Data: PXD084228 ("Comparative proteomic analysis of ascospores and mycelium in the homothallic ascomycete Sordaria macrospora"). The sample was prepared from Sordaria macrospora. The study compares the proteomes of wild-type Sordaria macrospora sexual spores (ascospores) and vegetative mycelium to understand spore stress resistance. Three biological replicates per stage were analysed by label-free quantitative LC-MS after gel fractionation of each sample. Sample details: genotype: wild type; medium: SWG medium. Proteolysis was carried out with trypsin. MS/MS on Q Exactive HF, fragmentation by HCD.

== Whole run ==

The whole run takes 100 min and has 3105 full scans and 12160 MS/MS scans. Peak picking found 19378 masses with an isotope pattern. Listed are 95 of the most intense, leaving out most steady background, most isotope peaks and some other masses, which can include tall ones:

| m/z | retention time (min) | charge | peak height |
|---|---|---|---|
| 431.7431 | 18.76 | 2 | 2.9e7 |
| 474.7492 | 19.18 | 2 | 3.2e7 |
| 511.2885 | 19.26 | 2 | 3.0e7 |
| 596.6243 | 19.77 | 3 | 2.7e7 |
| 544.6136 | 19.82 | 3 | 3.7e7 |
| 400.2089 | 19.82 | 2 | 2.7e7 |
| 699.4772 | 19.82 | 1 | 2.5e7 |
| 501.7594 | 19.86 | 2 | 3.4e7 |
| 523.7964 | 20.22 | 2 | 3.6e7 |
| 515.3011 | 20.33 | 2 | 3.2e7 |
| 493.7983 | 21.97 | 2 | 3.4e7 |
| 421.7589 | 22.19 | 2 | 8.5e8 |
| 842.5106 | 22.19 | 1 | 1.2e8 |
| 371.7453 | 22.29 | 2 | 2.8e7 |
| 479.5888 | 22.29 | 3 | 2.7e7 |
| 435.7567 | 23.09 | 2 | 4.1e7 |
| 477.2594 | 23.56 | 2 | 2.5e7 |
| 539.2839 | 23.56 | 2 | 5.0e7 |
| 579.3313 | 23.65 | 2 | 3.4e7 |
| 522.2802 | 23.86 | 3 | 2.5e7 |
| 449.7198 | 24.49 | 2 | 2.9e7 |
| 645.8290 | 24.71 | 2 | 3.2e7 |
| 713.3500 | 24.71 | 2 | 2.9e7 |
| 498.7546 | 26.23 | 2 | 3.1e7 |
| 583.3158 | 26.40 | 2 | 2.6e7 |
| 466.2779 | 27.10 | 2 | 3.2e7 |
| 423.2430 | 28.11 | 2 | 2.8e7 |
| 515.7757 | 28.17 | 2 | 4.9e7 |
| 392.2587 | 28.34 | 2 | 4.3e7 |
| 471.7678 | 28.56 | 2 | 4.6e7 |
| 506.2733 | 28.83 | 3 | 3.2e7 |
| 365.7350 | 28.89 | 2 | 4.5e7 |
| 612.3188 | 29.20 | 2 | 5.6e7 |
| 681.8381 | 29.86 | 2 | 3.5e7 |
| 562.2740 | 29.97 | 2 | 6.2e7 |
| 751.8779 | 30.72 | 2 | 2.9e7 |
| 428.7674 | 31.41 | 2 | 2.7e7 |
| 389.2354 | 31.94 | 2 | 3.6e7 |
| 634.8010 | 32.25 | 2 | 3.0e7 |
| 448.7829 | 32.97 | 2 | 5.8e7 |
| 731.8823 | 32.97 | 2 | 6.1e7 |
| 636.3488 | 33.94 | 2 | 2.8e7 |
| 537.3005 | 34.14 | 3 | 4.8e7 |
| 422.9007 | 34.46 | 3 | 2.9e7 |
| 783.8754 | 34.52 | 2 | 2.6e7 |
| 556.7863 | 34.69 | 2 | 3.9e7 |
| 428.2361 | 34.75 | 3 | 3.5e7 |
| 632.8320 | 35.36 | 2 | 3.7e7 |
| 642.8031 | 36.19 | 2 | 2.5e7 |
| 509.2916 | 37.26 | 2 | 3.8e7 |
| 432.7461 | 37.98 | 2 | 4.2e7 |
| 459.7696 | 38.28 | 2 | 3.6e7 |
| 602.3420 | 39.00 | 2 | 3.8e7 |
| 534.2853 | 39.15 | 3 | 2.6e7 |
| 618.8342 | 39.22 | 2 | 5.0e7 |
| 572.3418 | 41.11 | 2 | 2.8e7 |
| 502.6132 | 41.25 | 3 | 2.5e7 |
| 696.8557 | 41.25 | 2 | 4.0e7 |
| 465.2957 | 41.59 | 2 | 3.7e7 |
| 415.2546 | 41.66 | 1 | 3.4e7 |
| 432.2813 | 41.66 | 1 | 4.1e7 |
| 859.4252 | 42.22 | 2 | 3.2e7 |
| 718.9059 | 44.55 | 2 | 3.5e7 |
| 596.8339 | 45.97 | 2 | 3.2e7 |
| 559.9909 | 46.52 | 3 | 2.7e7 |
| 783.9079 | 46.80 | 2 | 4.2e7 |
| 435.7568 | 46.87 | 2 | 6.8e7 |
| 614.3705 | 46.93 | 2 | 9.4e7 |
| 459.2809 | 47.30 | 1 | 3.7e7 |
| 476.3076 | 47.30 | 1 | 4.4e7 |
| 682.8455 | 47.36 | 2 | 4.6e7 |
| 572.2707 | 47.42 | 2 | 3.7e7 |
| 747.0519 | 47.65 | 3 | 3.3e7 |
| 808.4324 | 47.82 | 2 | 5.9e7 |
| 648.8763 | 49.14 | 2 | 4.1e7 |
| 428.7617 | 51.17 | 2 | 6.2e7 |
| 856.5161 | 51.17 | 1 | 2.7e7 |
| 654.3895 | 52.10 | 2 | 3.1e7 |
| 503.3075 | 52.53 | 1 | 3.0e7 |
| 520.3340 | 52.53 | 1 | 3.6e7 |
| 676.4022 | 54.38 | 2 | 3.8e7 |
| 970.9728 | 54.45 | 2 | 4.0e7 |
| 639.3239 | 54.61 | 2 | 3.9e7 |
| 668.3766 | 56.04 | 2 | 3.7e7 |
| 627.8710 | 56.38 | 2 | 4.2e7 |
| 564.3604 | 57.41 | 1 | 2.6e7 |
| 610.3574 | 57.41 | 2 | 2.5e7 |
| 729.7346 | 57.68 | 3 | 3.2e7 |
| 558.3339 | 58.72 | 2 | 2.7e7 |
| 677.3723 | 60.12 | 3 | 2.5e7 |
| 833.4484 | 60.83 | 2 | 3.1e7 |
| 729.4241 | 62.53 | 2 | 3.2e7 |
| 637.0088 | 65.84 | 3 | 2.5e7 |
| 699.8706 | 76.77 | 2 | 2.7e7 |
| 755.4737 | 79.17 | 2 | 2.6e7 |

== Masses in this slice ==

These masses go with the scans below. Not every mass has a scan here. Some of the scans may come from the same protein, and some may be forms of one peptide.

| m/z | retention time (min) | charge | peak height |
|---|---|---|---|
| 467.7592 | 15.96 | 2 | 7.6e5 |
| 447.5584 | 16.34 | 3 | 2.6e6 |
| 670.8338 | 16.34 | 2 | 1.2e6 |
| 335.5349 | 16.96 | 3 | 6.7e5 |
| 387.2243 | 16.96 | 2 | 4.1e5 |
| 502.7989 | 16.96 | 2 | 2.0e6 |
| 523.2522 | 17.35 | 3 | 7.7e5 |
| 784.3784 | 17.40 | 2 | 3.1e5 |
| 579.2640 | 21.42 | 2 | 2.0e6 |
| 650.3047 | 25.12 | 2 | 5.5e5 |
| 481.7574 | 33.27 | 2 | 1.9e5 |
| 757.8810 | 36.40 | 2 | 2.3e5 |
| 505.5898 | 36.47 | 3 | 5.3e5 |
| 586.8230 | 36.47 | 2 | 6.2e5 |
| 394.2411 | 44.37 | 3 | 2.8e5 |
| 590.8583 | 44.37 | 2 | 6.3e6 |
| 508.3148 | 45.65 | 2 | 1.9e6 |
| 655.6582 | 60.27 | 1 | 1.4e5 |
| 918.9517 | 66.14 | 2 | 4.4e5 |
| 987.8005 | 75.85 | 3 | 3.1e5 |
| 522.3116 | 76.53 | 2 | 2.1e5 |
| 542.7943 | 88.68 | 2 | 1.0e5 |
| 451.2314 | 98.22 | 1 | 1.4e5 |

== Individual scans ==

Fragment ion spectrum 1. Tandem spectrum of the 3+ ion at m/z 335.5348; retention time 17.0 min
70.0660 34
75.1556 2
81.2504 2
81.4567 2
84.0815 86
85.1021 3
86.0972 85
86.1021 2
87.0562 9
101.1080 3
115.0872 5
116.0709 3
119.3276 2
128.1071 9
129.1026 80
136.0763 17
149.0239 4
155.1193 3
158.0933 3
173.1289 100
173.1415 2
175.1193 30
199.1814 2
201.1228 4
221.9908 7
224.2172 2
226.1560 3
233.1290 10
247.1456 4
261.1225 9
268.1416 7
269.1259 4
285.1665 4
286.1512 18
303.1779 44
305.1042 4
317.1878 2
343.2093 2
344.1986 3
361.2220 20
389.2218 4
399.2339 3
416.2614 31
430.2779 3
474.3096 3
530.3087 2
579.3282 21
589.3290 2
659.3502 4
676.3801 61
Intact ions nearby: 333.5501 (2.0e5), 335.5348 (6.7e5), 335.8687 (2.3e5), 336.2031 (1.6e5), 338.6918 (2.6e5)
Assignment: SIKPYLQR
Probability: 99%
Matched peaks:
70.07	immonium P
84.08	immonium K-NH3
86.10	immonium L/I
101.11	immonium K
136.08	immonium Y
158.09	y1-NH3
173.13	a2
175.12	y1
201.12	b2
226.16	internal KP
233.13	internal PY-CO
261.12	internal PY
285.17	y2-H2O
286.15	y2-NH3
303.18	y2
389.22	internal KPY
399.23	y3-NH3
416.26	y3
579.33	y4
589.33	b5
659.35	y5-NH3
676.38	y5

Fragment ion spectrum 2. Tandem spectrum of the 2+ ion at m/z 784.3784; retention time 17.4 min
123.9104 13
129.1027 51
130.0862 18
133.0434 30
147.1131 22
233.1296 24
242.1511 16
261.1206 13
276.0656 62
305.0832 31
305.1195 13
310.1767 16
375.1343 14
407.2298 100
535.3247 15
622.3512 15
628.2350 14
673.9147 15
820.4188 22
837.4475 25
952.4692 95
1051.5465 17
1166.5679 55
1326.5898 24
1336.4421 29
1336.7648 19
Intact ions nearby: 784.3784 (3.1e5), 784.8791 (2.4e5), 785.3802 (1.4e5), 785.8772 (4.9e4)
Assignment: AGIC[+57.0215]DVDQSSKPYK
Probability: 99%
Matched peaks:
129.10	y1-H2O
130.09	y1-NH3
133.04	immonium C(cam)
147.11	y1
242.15	b3
276.07	internal C[+57.0215]D
310.18	y2
375.13	internal C[+57.0215]DV
407.23	y3
535.32	y4
622.35	y5
820.42	y7-NH3
837.45	y7
952.47	y8
1051.55	y9
1166.57	y10
1326.59	y11

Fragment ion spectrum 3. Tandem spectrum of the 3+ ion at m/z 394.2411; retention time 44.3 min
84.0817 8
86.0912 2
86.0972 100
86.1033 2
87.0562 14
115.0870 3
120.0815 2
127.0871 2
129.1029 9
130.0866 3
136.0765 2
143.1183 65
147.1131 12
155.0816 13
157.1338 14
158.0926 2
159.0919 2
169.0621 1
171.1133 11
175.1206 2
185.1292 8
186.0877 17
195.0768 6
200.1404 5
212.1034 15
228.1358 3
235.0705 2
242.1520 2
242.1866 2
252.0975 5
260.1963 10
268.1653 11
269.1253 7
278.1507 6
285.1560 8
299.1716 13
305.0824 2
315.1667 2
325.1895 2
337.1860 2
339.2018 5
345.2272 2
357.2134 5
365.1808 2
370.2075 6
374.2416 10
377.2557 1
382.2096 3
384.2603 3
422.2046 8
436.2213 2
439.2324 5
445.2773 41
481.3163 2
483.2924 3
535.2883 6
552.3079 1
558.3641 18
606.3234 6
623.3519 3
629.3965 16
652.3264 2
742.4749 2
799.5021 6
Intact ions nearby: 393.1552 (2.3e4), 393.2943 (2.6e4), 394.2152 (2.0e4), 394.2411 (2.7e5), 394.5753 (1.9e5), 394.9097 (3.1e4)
Assignment: GLNPGLAIANIK
Probability: 99%
Matched peaks:
84.08	immonium K-NH3
86.10	immonium L/I
87.06	immonium N
127.09	internal PG-CO
129.10	y1-H2O
130.09	y1-NH3
143.12	a2
147.11	y1
155.08	internal PG
157.13	internal LA-CO
158.09	internal AN-CO
171.11	b2
185.13	internal LA
186.09	internal AN
200.14	internal LN-CO
212.10	internal NP
228.14	internal LN
242.15	internal GLA
242.19	y2-H2O
260.20	y2
268.17	internal PGL
269.13	internal NPG
285.16	b3
299.17	internal IAN
325.19	internal LNP
339.20	internal PGLA
357.21	y3-NH3
365.18	b4-NH3
370.21	internal AIAN
374.24	y3
382.21	b4
422.20	b5-NH3
439.23	b5
445.28	y4
535.29	b6-NH3
552.31	b6
558.36	y5
606.32	b7-NH3
623.35	b7
629.40	y6
742.47	y7
799.50	y8

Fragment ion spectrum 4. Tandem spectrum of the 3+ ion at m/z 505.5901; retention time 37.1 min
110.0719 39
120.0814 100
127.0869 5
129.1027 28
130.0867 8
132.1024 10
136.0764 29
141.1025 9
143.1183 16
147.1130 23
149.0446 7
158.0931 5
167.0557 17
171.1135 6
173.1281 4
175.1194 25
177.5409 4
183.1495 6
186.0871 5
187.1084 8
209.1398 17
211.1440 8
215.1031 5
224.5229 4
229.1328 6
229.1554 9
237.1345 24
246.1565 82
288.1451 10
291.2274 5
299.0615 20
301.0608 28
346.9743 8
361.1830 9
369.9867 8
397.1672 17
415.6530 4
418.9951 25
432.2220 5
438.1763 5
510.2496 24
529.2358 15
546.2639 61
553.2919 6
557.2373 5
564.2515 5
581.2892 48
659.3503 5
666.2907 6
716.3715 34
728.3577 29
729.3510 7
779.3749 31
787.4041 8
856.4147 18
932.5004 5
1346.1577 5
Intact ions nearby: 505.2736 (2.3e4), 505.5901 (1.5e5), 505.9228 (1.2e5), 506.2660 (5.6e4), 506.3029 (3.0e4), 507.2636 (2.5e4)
Assignment: HVC[+57.0215]LAFAGLNADAR
Probability: 99%
Matched peaks:
110.07	immonium H
120.08	immonium F
143.12	internal GL-CO
158.09	y1-NH3
171.11	internal GL
175.12	y1
186.09	internal NA
209.14	a2
229.13	y2-NH3
237.13	b2
246.16	y2
361.18	y3
397.17	b3
432.22	y4
510.25	b4
529.24	y5-NH3
546.26	y5
553.29	a5
581.29	b5
659.35	y6
716.37	y7
728.36	b6
787.40	y8
856.41	b8

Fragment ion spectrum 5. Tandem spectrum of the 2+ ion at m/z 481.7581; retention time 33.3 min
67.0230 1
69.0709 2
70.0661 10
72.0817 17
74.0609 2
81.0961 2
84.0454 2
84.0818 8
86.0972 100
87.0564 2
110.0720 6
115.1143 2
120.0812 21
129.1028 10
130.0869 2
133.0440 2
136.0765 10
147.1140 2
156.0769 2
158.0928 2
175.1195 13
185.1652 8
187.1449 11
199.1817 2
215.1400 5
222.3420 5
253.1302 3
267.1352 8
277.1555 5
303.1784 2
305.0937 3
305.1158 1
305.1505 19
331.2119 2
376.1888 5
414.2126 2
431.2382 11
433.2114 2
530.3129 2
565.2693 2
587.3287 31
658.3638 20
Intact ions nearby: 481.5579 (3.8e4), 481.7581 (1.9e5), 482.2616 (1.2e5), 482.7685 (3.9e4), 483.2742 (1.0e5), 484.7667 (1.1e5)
Assignment: [+27.9949]-YIAGVQQR
Probability: 85%
Matched peaks:
72.08	immonium V
84.05	immonium Q-NH3
86.10	immonium L/I
136.08	immonium Y
158.09	y1-NH3
175.12	y1
277.16	a2
303.18	y2
305.15	b2
376.19	b3
414.21	y3-NH3
431.24	y3
433.21	b4
530.31	y4
587.33	y5
658.36	y6

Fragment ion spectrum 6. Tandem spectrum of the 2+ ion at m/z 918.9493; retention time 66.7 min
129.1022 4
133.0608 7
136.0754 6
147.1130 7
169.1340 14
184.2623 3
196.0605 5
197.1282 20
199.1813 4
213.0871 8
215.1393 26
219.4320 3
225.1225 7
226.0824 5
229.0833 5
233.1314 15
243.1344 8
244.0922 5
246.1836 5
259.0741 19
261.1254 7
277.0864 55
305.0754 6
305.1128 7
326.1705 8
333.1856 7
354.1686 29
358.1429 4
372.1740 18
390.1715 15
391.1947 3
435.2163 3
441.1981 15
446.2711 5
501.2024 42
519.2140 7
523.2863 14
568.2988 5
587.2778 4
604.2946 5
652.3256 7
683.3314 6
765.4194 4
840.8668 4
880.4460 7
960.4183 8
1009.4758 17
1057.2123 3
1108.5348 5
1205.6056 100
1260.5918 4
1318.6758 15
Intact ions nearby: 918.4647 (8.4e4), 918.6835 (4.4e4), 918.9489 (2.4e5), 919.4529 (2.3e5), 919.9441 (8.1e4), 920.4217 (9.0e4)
Assignment: ELEM[+15.9949]LPVEDIENYVK
Probability: 99%
Matched peaks:
129.10	y1-H2O
136.08	immonium Y
147.11	y1
169.13	internal PV-CO
197.13	internal PV
215.14	a2
225.12	b2-H2O
226.08	internal EN-H2O
233.13	internal M[+15.9949]L-CO
243.13	b2
244.09	internal EN
246.18	y2
259.07	internal EM[+15.9949]-H2O
261.13	internal M[+15.9949]L
277.09	internal EM[+15.9949]
326.17	internal PVE
354.17	b3-H2O
372.17	b3
390.17	internal LEM[+15.9949]
441.20	internal PVED
501.20	b4-H2O
519.21	b4
523.29	y4
568.30	b5-CH4SO
652.33	y5
765.42	y6
880.45	y7
1009.48	y8
1108.53	y9
1205.61	y10
1318.68	y11

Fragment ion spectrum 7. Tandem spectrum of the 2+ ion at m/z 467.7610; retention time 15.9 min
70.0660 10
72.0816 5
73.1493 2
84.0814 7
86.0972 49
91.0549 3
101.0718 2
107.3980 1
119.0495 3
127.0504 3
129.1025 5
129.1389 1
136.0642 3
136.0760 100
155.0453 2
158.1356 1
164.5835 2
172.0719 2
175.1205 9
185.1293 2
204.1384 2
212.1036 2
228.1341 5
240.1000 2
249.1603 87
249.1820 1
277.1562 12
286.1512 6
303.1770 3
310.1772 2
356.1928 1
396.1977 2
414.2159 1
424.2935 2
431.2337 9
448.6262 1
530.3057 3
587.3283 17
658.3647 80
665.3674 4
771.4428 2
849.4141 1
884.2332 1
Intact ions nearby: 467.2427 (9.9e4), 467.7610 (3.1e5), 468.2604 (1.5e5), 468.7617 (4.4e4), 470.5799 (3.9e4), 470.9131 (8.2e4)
Compared with scan 5, this peptide measures about 27.99 Da lighter. Shared peaks include scan 5's y1, y2, y3, y4, y5 and y6. Shifted by that mass: scan 5's b2 to 277.16.
Assignment: YIAGVQQR
Probability: 99%
Matched peaks:
72.08	immonium V
86.10	immonium L/I
101.07	immonium Q
136.08	immonium Y
175.12	y1
185.13	internal IA
228.13	internal VQ
249.16	a2
277.16	b2
286.15	y2-NH3
303.18	y2
356.19	internal VQQ
414.22	y3-NH3
431.23	y3
530.31	y4
587.33	y5
658.36	y6
771.44	y7

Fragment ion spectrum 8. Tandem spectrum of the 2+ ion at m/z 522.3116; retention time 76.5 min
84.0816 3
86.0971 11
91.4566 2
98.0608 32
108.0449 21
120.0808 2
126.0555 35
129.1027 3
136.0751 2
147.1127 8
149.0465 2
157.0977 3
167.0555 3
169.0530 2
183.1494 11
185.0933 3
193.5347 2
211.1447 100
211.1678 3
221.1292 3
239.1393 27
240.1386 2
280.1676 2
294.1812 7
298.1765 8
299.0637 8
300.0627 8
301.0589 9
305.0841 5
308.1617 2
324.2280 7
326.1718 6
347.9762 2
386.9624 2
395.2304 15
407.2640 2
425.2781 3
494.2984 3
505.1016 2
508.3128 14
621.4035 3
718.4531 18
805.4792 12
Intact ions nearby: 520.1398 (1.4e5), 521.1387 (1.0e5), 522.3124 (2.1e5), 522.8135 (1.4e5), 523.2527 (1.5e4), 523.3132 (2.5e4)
Assignment: [+27.9949]-PISPIITFK
Probability: 85%
Matched peaks:
84.08	immonium K-NH3
86.10	immonium L/I
98.06	a1
120.08	immonium F
126.06	b1
129.10	y1-H2O
147.11	y1
157.10	internal SP-CO
185.09	internal SP
211.14	a2
221.13	b2-H2O
239.14	b2
294.18	y2
298.18	a3
308.16	b3-H2O
324.23	internal PII
326.17	b3
395.23	y3
425.28	internal PIIT
508.31	y4
621.40	y5
718.45	y6
805.48	y7

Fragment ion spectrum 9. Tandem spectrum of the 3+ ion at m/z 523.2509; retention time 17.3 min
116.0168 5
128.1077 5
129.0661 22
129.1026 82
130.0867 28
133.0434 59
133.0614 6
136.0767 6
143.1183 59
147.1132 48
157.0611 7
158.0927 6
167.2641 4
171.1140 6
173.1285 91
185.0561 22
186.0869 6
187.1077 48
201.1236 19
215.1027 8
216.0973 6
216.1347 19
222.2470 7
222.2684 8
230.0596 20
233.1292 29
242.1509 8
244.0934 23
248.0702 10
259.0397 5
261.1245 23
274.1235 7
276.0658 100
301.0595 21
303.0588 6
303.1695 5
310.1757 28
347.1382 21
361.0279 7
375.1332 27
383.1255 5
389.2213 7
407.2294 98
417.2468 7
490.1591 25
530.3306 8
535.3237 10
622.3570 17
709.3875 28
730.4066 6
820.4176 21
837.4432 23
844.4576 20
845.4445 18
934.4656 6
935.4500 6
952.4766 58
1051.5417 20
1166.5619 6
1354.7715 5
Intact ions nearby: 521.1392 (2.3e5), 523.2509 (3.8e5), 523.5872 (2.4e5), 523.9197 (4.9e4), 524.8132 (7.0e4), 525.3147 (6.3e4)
The same neutral mass as scan 2, in a different charge state and at about the same time. Recurring here: scan 2's y2, y3, y4, y5, y7, y8, y9 and y10.
Assignment: AGIC[+57.0215]DVDQSSKPYK
Probability: 99%
Matched peaks:
129.07	b2
129.10	y1-H2O
130.09	y1-NH3
133.04	immonium C(cam)
136.08	immonium Y
147.11	y1
242.15	b3
303.17	y5-NH3 2+
310.18	y2
375.13	internal C[+57.0215]DV
389.22	y3-H2O
407.23	y3
490.16	internal C[+57.0215]DVD
535.32	y4
622.36	y5
709.39	y6
820.42	y7-NH3
837.44	y7
934.47	y8-H2O
935.45	y8-NH3
952.48	y8
1051.54	y9
1166.56	y10

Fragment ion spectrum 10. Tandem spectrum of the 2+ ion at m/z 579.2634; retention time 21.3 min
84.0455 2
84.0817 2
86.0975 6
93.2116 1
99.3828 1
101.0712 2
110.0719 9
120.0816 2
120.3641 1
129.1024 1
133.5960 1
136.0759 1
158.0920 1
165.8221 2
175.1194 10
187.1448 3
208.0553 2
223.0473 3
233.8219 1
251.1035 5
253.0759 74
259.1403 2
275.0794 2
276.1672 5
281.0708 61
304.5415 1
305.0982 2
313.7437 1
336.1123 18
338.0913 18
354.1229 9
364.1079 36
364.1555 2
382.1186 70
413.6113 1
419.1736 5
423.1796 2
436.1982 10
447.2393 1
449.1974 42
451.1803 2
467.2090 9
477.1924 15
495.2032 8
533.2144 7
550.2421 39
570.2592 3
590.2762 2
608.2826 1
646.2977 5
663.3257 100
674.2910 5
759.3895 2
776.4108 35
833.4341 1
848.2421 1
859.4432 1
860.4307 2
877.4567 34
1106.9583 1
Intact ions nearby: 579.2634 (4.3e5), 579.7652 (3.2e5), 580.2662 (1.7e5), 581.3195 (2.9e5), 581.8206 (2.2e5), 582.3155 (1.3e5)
Assignment: C[+39.9949]HTILNC[+57.0215]TR
Probability: 75%
Matched peaks:
86.10	immonium L/I
110.07	immonium H
158.09	y1-NH3
175.12	y1
253.08	a2
259.14	y2-NH3
275.08	internal NC[+57.0215]
276.17	y2
281.07	b2
354.12	a3
364.11	b3-H2O
382.12	b3
419.17	y3-NH3
436.20	y3
467.21	a4
477.19	b4-H2O
495.20	b4
533.21	y4-NH3
550.24	y4
570.26	parent-H2O 2+
590.28	b5-H2O
608.28	b5
646.30	y5-NH3
663.33	y5
759.39	y6-NH3
776.41	y6
859.44	y7-H2O
860.43	y7-NH3
877.46	y7

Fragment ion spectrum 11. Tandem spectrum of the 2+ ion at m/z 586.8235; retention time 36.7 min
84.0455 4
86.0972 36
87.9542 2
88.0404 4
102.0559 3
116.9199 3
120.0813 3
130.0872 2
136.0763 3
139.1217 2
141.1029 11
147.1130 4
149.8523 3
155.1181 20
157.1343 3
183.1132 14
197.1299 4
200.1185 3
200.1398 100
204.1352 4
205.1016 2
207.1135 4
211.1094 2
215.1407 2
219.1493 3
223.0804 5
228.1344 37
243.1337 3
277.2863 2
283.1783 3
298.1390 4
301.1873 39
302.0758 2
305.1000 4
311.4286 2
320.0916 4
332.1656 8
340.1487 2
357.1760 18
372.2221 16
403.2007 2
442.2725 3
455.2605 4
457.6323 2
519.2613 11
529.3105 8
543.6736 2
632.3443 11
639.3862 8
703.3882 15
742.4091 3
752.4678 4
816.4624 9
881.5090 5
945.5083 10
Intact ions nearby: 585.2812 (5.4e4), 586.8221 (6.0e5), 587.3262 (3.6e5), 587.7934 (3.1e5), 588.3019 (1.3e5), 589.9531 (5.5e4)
Assignment: NIEIAIM[+15.9949]APGK
Probability: 99%
Matched peaks:
84.05	immonium E-H2O
86.10	immonium L/I
102.06	immonium E
130.09	y1-NH3
147.11	y1
200.14	a2
204.14	y2
211.11	b2-NH3
215.14	internal IE-CO
228.13	b2
243.13	internal IE
283.18	y3-H2O
301.19	y3
332.17	internal AIM[+15.9949]
340.15	b3-NH3
357.18	b3
372.22	y4
403.20	internal AIM[+15.9949]A
455.26	y5-CH4SO
519.26	y5
632.34	y6
639.39	y7-CH4SO
703.39	y7
752.47	y8-CH4SO
816.46	y8
881.51	y9-CH4SO
945.51	y9

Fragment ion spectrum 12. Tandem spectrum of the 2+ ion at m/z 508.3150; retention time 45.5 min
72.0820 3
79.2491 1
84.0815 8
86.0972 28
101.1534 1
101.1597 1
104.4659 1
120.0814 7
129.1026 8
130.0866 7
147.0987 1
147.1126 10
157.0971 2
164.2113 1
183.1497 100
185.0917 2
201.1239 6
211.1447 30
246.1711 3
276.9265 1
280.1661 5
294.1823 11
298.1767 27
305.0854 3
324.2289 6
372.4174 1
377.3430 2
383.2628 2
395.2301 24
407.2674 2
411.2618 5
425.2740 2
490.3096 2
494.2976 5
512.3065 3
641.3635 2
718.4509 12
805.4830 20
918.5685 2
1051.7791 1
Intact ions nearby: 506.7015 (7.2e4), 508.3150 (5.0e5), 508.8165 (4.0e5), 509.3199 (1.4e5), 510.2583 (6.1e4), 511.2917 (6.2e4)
Against scan 8, this peptide measures about 27.99 Da lighter. Shared peaks include scan 8's y1, y2, y6 and y7. Moved by the same mass: scan 8's b2 to 211.14, b3 to 298.18.
Assignment: PISPIITFK
Probability: 99%
Matched peaks:
84.08	immonium K-NH3
86.10	immonium L/I
120.08	immonium F
129.10	y1-H2O
130.09	y1-NH3
147.11	y1
157.10	internal SP-CO
183.15	a2
185.09	internal SP
201.12	internal IS
211.14	b2
280.17	b3-H2O
294.18	y2
298.18	b3
324.23	internal PII
395.23	b4
411.26	internal ISPI
425.27	internal PIIT
718.45	y6
805.48	y7
918.57	y8

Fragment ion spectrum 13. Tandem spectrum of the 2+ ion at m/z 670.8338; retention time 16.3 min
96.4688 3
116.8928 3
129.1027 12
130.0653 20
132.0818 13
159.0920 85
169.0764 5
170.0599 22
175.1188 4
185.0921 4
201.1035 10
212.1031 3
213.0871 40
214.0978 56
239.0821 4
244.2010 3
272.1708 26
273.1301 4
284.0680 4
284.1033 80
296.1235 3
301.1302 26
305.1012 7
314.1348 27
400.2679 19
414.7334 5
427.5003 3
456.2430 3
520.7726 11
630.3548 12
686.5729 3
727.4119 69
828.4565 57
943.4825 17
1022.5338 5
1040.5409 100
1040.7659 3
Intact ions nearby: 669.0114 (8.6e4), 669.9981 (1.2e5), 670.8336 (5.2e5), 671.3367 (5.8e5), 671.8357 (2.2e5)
Assignment: WNPDTPTEKPR
Probability: 99%
Matched peaks:
159.09	immonium W
175.12	y1
185.09	internal PD-CO
212.10	internal NP
213.09	internal PD
272.17	y2
273.13	a2
284.10	b2-NH3
296.12	internal PDT-H2O
301.13	b2
314.13	internal PDT
400.27	y3
414.73	y7 2+
456.24	internal PTEK
520.77	y9 2+
630.35	y5
727.41	y6
828.46	y7
943.48	y8
1022.53	y9-H2O
1040.54	y9

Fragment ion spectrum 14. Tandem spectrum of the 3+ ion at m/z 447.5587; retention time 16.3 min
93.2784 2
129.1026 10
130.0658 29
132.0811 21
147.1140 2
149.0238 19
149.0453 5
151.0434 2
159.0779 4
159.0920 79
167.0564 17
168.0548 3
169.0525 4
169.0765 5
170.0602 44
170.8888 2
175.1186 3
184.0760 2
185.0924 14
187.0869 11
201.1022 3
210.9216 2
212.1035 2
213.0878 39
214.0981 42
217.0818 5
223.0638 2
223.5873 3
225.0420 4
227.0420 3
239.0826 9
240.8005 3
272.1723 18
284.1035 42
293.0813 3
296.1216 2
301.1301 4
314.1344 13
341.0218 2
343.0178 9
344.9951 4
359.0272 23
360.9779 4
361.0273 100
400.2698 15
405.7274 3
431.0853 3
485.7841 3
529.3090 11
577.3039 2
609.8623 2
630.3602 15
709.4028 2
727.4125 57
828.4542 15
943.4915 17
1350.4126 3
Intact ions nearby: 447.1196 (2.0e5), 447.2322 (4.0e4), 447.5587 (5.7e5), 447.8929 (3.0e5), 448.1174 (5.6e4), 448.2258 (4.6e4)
The same neutral mass as scan 13, in a different charge state and at about the same time. Recurring here: that scan's b2, y1, y2, y3, y5, y6, y7 and y8.
Assignment: WNPDTPTEKPR
Probability: 99%
Matched peaks:
159.09	immonium W
175.12	y1
272.17	y2
284.10	b2-NH3
301.13	b2
314.13	internal PDT
400.27	y3
405.73	y7-H2O 2+
529.31	y4
630.36	y5
709.40	y6-H2O
727.41	y6
828.45	y7
943.49	y8

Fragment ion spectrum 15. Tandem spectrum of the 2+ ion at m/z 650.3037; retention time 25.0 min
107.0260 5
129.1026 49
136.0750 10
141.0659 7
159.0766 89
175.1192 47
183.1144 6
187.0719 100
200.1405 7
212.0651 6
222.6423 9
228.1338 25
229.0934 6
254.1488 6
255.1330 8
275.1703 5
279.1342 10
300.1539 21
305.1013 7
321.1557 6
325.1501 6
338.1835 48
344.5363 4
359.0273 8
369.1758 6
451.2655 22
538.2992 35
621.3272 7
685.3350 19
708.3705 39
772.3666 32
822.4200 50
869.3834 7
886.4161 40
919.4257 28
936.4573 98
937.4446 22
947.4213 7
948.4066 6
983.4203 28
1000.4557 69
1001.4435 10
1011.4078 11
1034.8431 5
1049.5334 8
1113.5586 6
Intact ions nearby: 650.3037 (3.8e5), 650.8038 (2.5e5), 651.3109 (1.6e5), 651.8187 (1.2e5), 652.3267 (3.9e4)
Assignment: DALNNSM[+15.9949]SLYR
Probability: 99%
Matched peaks:
136.08	immonium Y
159.08	a2
175.12	y1
187.07	b2
200.14	internal LN-CO
228.13	internal LN
229.09	internal NN
300.15	b3
321.16	y2-NH3
338.18	y2
451.27	y3
538.30	y4
685.34	y5
708.37	y6-CH4SO
772.37	y6
869.38	y7-NH3
886.42	y7
936.46	y8-CH4SO
983.42	y8-NH3
1000.46	y8
1049.53	y9-CH4SO

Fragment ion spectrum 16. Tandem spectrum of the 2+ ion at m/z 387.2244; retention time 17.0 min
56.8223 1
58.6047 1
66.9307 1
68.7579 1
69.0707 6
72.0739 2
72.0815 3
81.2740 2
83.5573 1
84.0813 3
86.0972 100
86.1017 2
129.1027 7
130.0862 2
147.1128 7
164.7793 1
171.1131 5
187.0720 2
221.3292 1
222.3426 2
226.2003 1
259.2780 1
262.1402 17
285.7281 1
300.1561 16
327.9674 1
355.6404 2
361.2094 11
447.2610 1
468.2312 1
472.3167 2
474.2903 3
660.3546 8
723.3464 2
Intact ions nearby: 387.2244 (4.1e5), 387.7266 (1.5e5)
Assignment: IGEIVDK
Probability: 99%
Matched peaks:
72.08	immonium V
84.08	immonium K-NH3
86.10	immonium L/I
129.10	y1-H2O
130.09	y1-NH3
147.11	y1
171.11	b2
187.07	internal GE
262.14	y2
300.16	b3
361.21	y3
474.29	y4
660.35	y6

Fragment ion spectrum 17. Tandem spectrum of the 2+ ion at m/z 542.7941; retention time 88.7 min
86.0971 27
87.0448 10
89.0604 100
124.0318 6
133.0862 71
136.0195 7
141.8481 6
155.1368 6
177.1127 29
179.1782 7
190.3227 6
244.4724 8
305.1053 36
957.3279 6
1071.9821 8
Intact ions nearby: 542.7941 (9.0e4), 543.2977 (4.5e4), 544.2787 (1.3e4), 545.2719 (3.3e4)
Assignment: no confident match

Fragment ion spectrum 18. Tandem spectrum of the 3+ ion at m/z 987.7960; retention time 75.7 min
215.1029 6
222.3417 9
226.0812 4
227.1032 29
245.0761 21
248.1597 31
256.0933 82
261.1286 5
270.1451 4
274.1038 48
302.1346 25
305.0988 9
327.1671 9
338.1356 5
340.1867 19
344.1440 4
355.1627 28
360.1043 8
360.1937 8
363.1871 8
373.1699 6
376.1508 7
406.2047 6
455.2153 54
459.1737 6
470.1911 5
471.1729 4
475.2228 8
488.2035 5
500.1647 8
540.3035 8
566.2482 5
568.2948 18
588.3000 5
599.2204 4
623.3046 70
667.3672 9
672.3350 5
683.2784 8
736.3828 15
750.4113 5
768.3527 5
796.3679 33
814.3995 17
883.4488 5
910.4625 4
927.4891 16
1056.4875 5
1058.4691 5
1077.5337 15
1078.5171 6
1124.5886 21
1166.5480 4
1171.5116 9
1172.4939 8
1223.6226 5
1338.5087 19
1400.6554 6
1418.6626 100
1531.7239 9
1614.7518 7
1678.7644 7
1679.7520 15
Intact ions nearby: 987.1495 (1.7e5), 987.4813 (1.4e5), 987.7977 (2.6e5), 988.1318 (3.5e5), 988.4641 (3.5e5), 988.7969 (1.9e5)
Assignment: DASVDEPELDLVM[+15.9949]IPEDGHFLPYDTK
Probability: 90%
Matched peaks:
215.10	internal VD
227.10	internal EP
245.08	internal DE
248.16	y2
256.09	b3-H2O
274.10	b3
302.13	internal SVD
340.19	internal PEL
344.14	internal VDE
355.16	b4-H2O
360.19	internal LVM[+15.9949]
363.19	y3
373.17	b4
376.15	internal PYD
455.22	internal PELD
470.19	b5-H2O
471.17	internal DEPE
475.22	internal DLVM[+15.9949]
488.20	b5
568.29	internal PELDL
599.22	b6-H2O
623.30	y5
667.37	internal PELDLV
683.28	internal PEDGHF
736.38	y6
883.45	y7
1077.53	y9
1400.66	y12-H2O
1418.66	y12
1531.72	y13
1678.76	y14

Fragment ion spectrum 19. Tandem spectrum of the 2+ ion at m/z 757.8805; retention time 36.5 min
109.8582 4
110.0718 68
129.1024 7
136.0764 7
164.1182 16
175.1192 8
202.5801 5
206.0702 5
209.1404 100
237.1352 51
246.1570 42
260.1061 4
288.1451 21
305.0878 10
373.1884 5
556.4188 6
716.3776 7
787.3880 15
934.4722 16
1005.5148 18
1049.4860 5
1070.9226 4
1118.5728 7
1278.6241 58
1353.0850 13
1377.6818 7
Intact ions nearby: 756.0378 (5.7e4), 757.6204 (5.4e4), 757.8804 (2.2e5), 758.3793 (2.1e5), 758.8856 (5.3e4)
Same neutral mass as scan 4, at another charge. Recurring here: scan 4's b2, y1, y2 and y7.
Assignment: HVC[+57.0215]LAFAGLNADAR
Probability: 99%
Matched peaks:
110.07	immonium H
175.12	y1
209.14	a2
237.14	b2
246.16	y2
260.11	internal VC[+57.0215]
373.19	internal VC[+57.0215]L
716.38	y7
934.47	y9
1005.51	y10
1278.62	y12
1377.68	y13

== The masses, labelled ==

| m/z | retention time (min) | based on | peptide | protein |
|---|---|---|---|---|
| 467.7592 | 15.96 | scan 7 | YIAGVQQR | Proteasome component PRE6 (A0A8S8ZSW6) |
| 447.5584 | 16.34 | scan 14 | WNPDTPTEKPR | Succinate dehydrogenase [ubiquinone] iron-sulfur subunit, mitochondrial (A0A8S9A4C7) |
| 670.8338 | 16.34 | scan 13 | WNPDTPTEKPR | Succinate dehydrogenase [ubiquinone] iron-sulfur subunit, mitochondrial (A0A8S9A4C7) |
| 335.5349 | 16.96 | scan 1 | SIKPYLQR | Succinate dehydrogenase [ubiquinone] iron-sulfur subunit, mitochondrial (A0A8S9A4C7) |
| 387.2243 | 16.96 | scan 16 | IGEIVDK | Pru domain-containing protein (A0A8S8ZEJ6) |
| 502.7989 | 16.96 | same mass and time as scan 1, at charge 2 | SIKPYLQR | Succinate dehydrogenase [ubiquinone] iron-sulfur subunit, mitochondrial (A0A8S9A4C7) |
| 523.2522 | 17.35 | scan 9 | AGIC[+57.0215]DVDQSSKPYK | Pru domain-containing protein (A0A8S8ZEJ6) |
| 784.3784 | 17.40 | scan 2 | AGIC[+57.0215]DVDQSSKPYK | Pru domain-containing protein (A0A8S8ZEJ6) |
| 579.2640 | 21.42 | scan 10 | C[+39.9949]HTILNC[+57.0215]TR (uncertain) | Succinate dehydrogenase [ubiquinone] iron-sulfur subunit, mitochondrial (A0A8S9A4C7), if the peptide is right |
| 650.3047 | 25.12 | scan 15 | DALNNSM[+15.9949]SLYR | Succinate dehydrogenase [ubiquinone] iron-sulfur subunit, mitochondrial (A0A8S9A4C7) |
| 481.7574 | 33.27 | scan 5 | [+27.9949]-YIAGVQQR | Proteasome component PRE6 (A0A8S8ZSW6) |
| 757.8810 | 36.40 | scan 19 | HVC[+57.0215]LAFAGLNADAR | Proteasome component PRE6 (A0A8S8ZSW6) |
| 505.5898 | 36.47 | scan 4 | HVC[+57.0215]LAFAGLNADAR | Proteasome component PRE6 (A0A8S8ZSW6) |
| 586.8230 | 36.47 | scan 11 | NIEIAIM[+15.9949]APGK | Proteasome component PRE6 (A0A8S8ZSW6) |
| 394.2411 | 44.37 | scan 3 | GLNPGLAIANIK | Succinate dehydrogenase [ubiquinone] iron-sulfur subunit, mitochondrial (A0A8S9A4C7) |
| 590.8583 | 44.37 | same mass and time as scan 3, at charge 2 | GLNPGLAIANIK | Succinate dehydrogenase [ubiquinone] iron-sulfur subunit, mitochondrial (A0A8S9A4C7) |
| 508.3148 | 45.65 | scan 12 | PISPIITFK | Pru domain-containing protein (A0A8S8ZEJ6) |
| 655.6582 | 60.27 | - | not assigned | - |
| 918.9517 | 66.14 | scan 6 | ELEM[+15.9949]LPVEDIENYVK | Proteasome component PRE6 (A0A8S8ZSW6) |
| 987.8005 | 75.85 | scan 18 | DASVDEPELDLVM[+15.9949]IPEDGHFLPYDTK | Pru domain-containing protein (A0A8S8ZEJ6) |
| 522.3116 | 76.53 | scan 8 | [+27.9949]-PISPIITFK | Pru domain-containing protein (A0A8S8ZEJ6) |
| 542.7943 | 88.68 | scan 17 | not assigned | - |
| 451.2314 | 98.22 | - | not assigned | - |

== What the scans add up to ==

- Scans 1, 3, 13, 14 and 15: 4 peptides of Succinate dehydrogenase [ubiquinone] iron-sulfur subunit, mitochondrial (SMACR_00236, A0A8S9A4C7). These scans cover residues 58-68, 163-170, 242-252 and 266-277 of its 282 residues. Scan 10 may belong here too.
- Scans 2, 8, 9, 12, 16 and 18: 4 peptides of Pru domain-containing protein (SMACR_05728, A0A8S8ZEJ6). These scans cover residues 2-24, 51-76 and 126-132 of its 395 residues.
- Scans 4, 5, 6, 7, 11 and 19: 4 peptides of Proteasome component PRE6 (SMACR_02203, A0A8S8ZSW6). These scans cover residues 19-32, 61-68 and 155-180 of its 217 residues.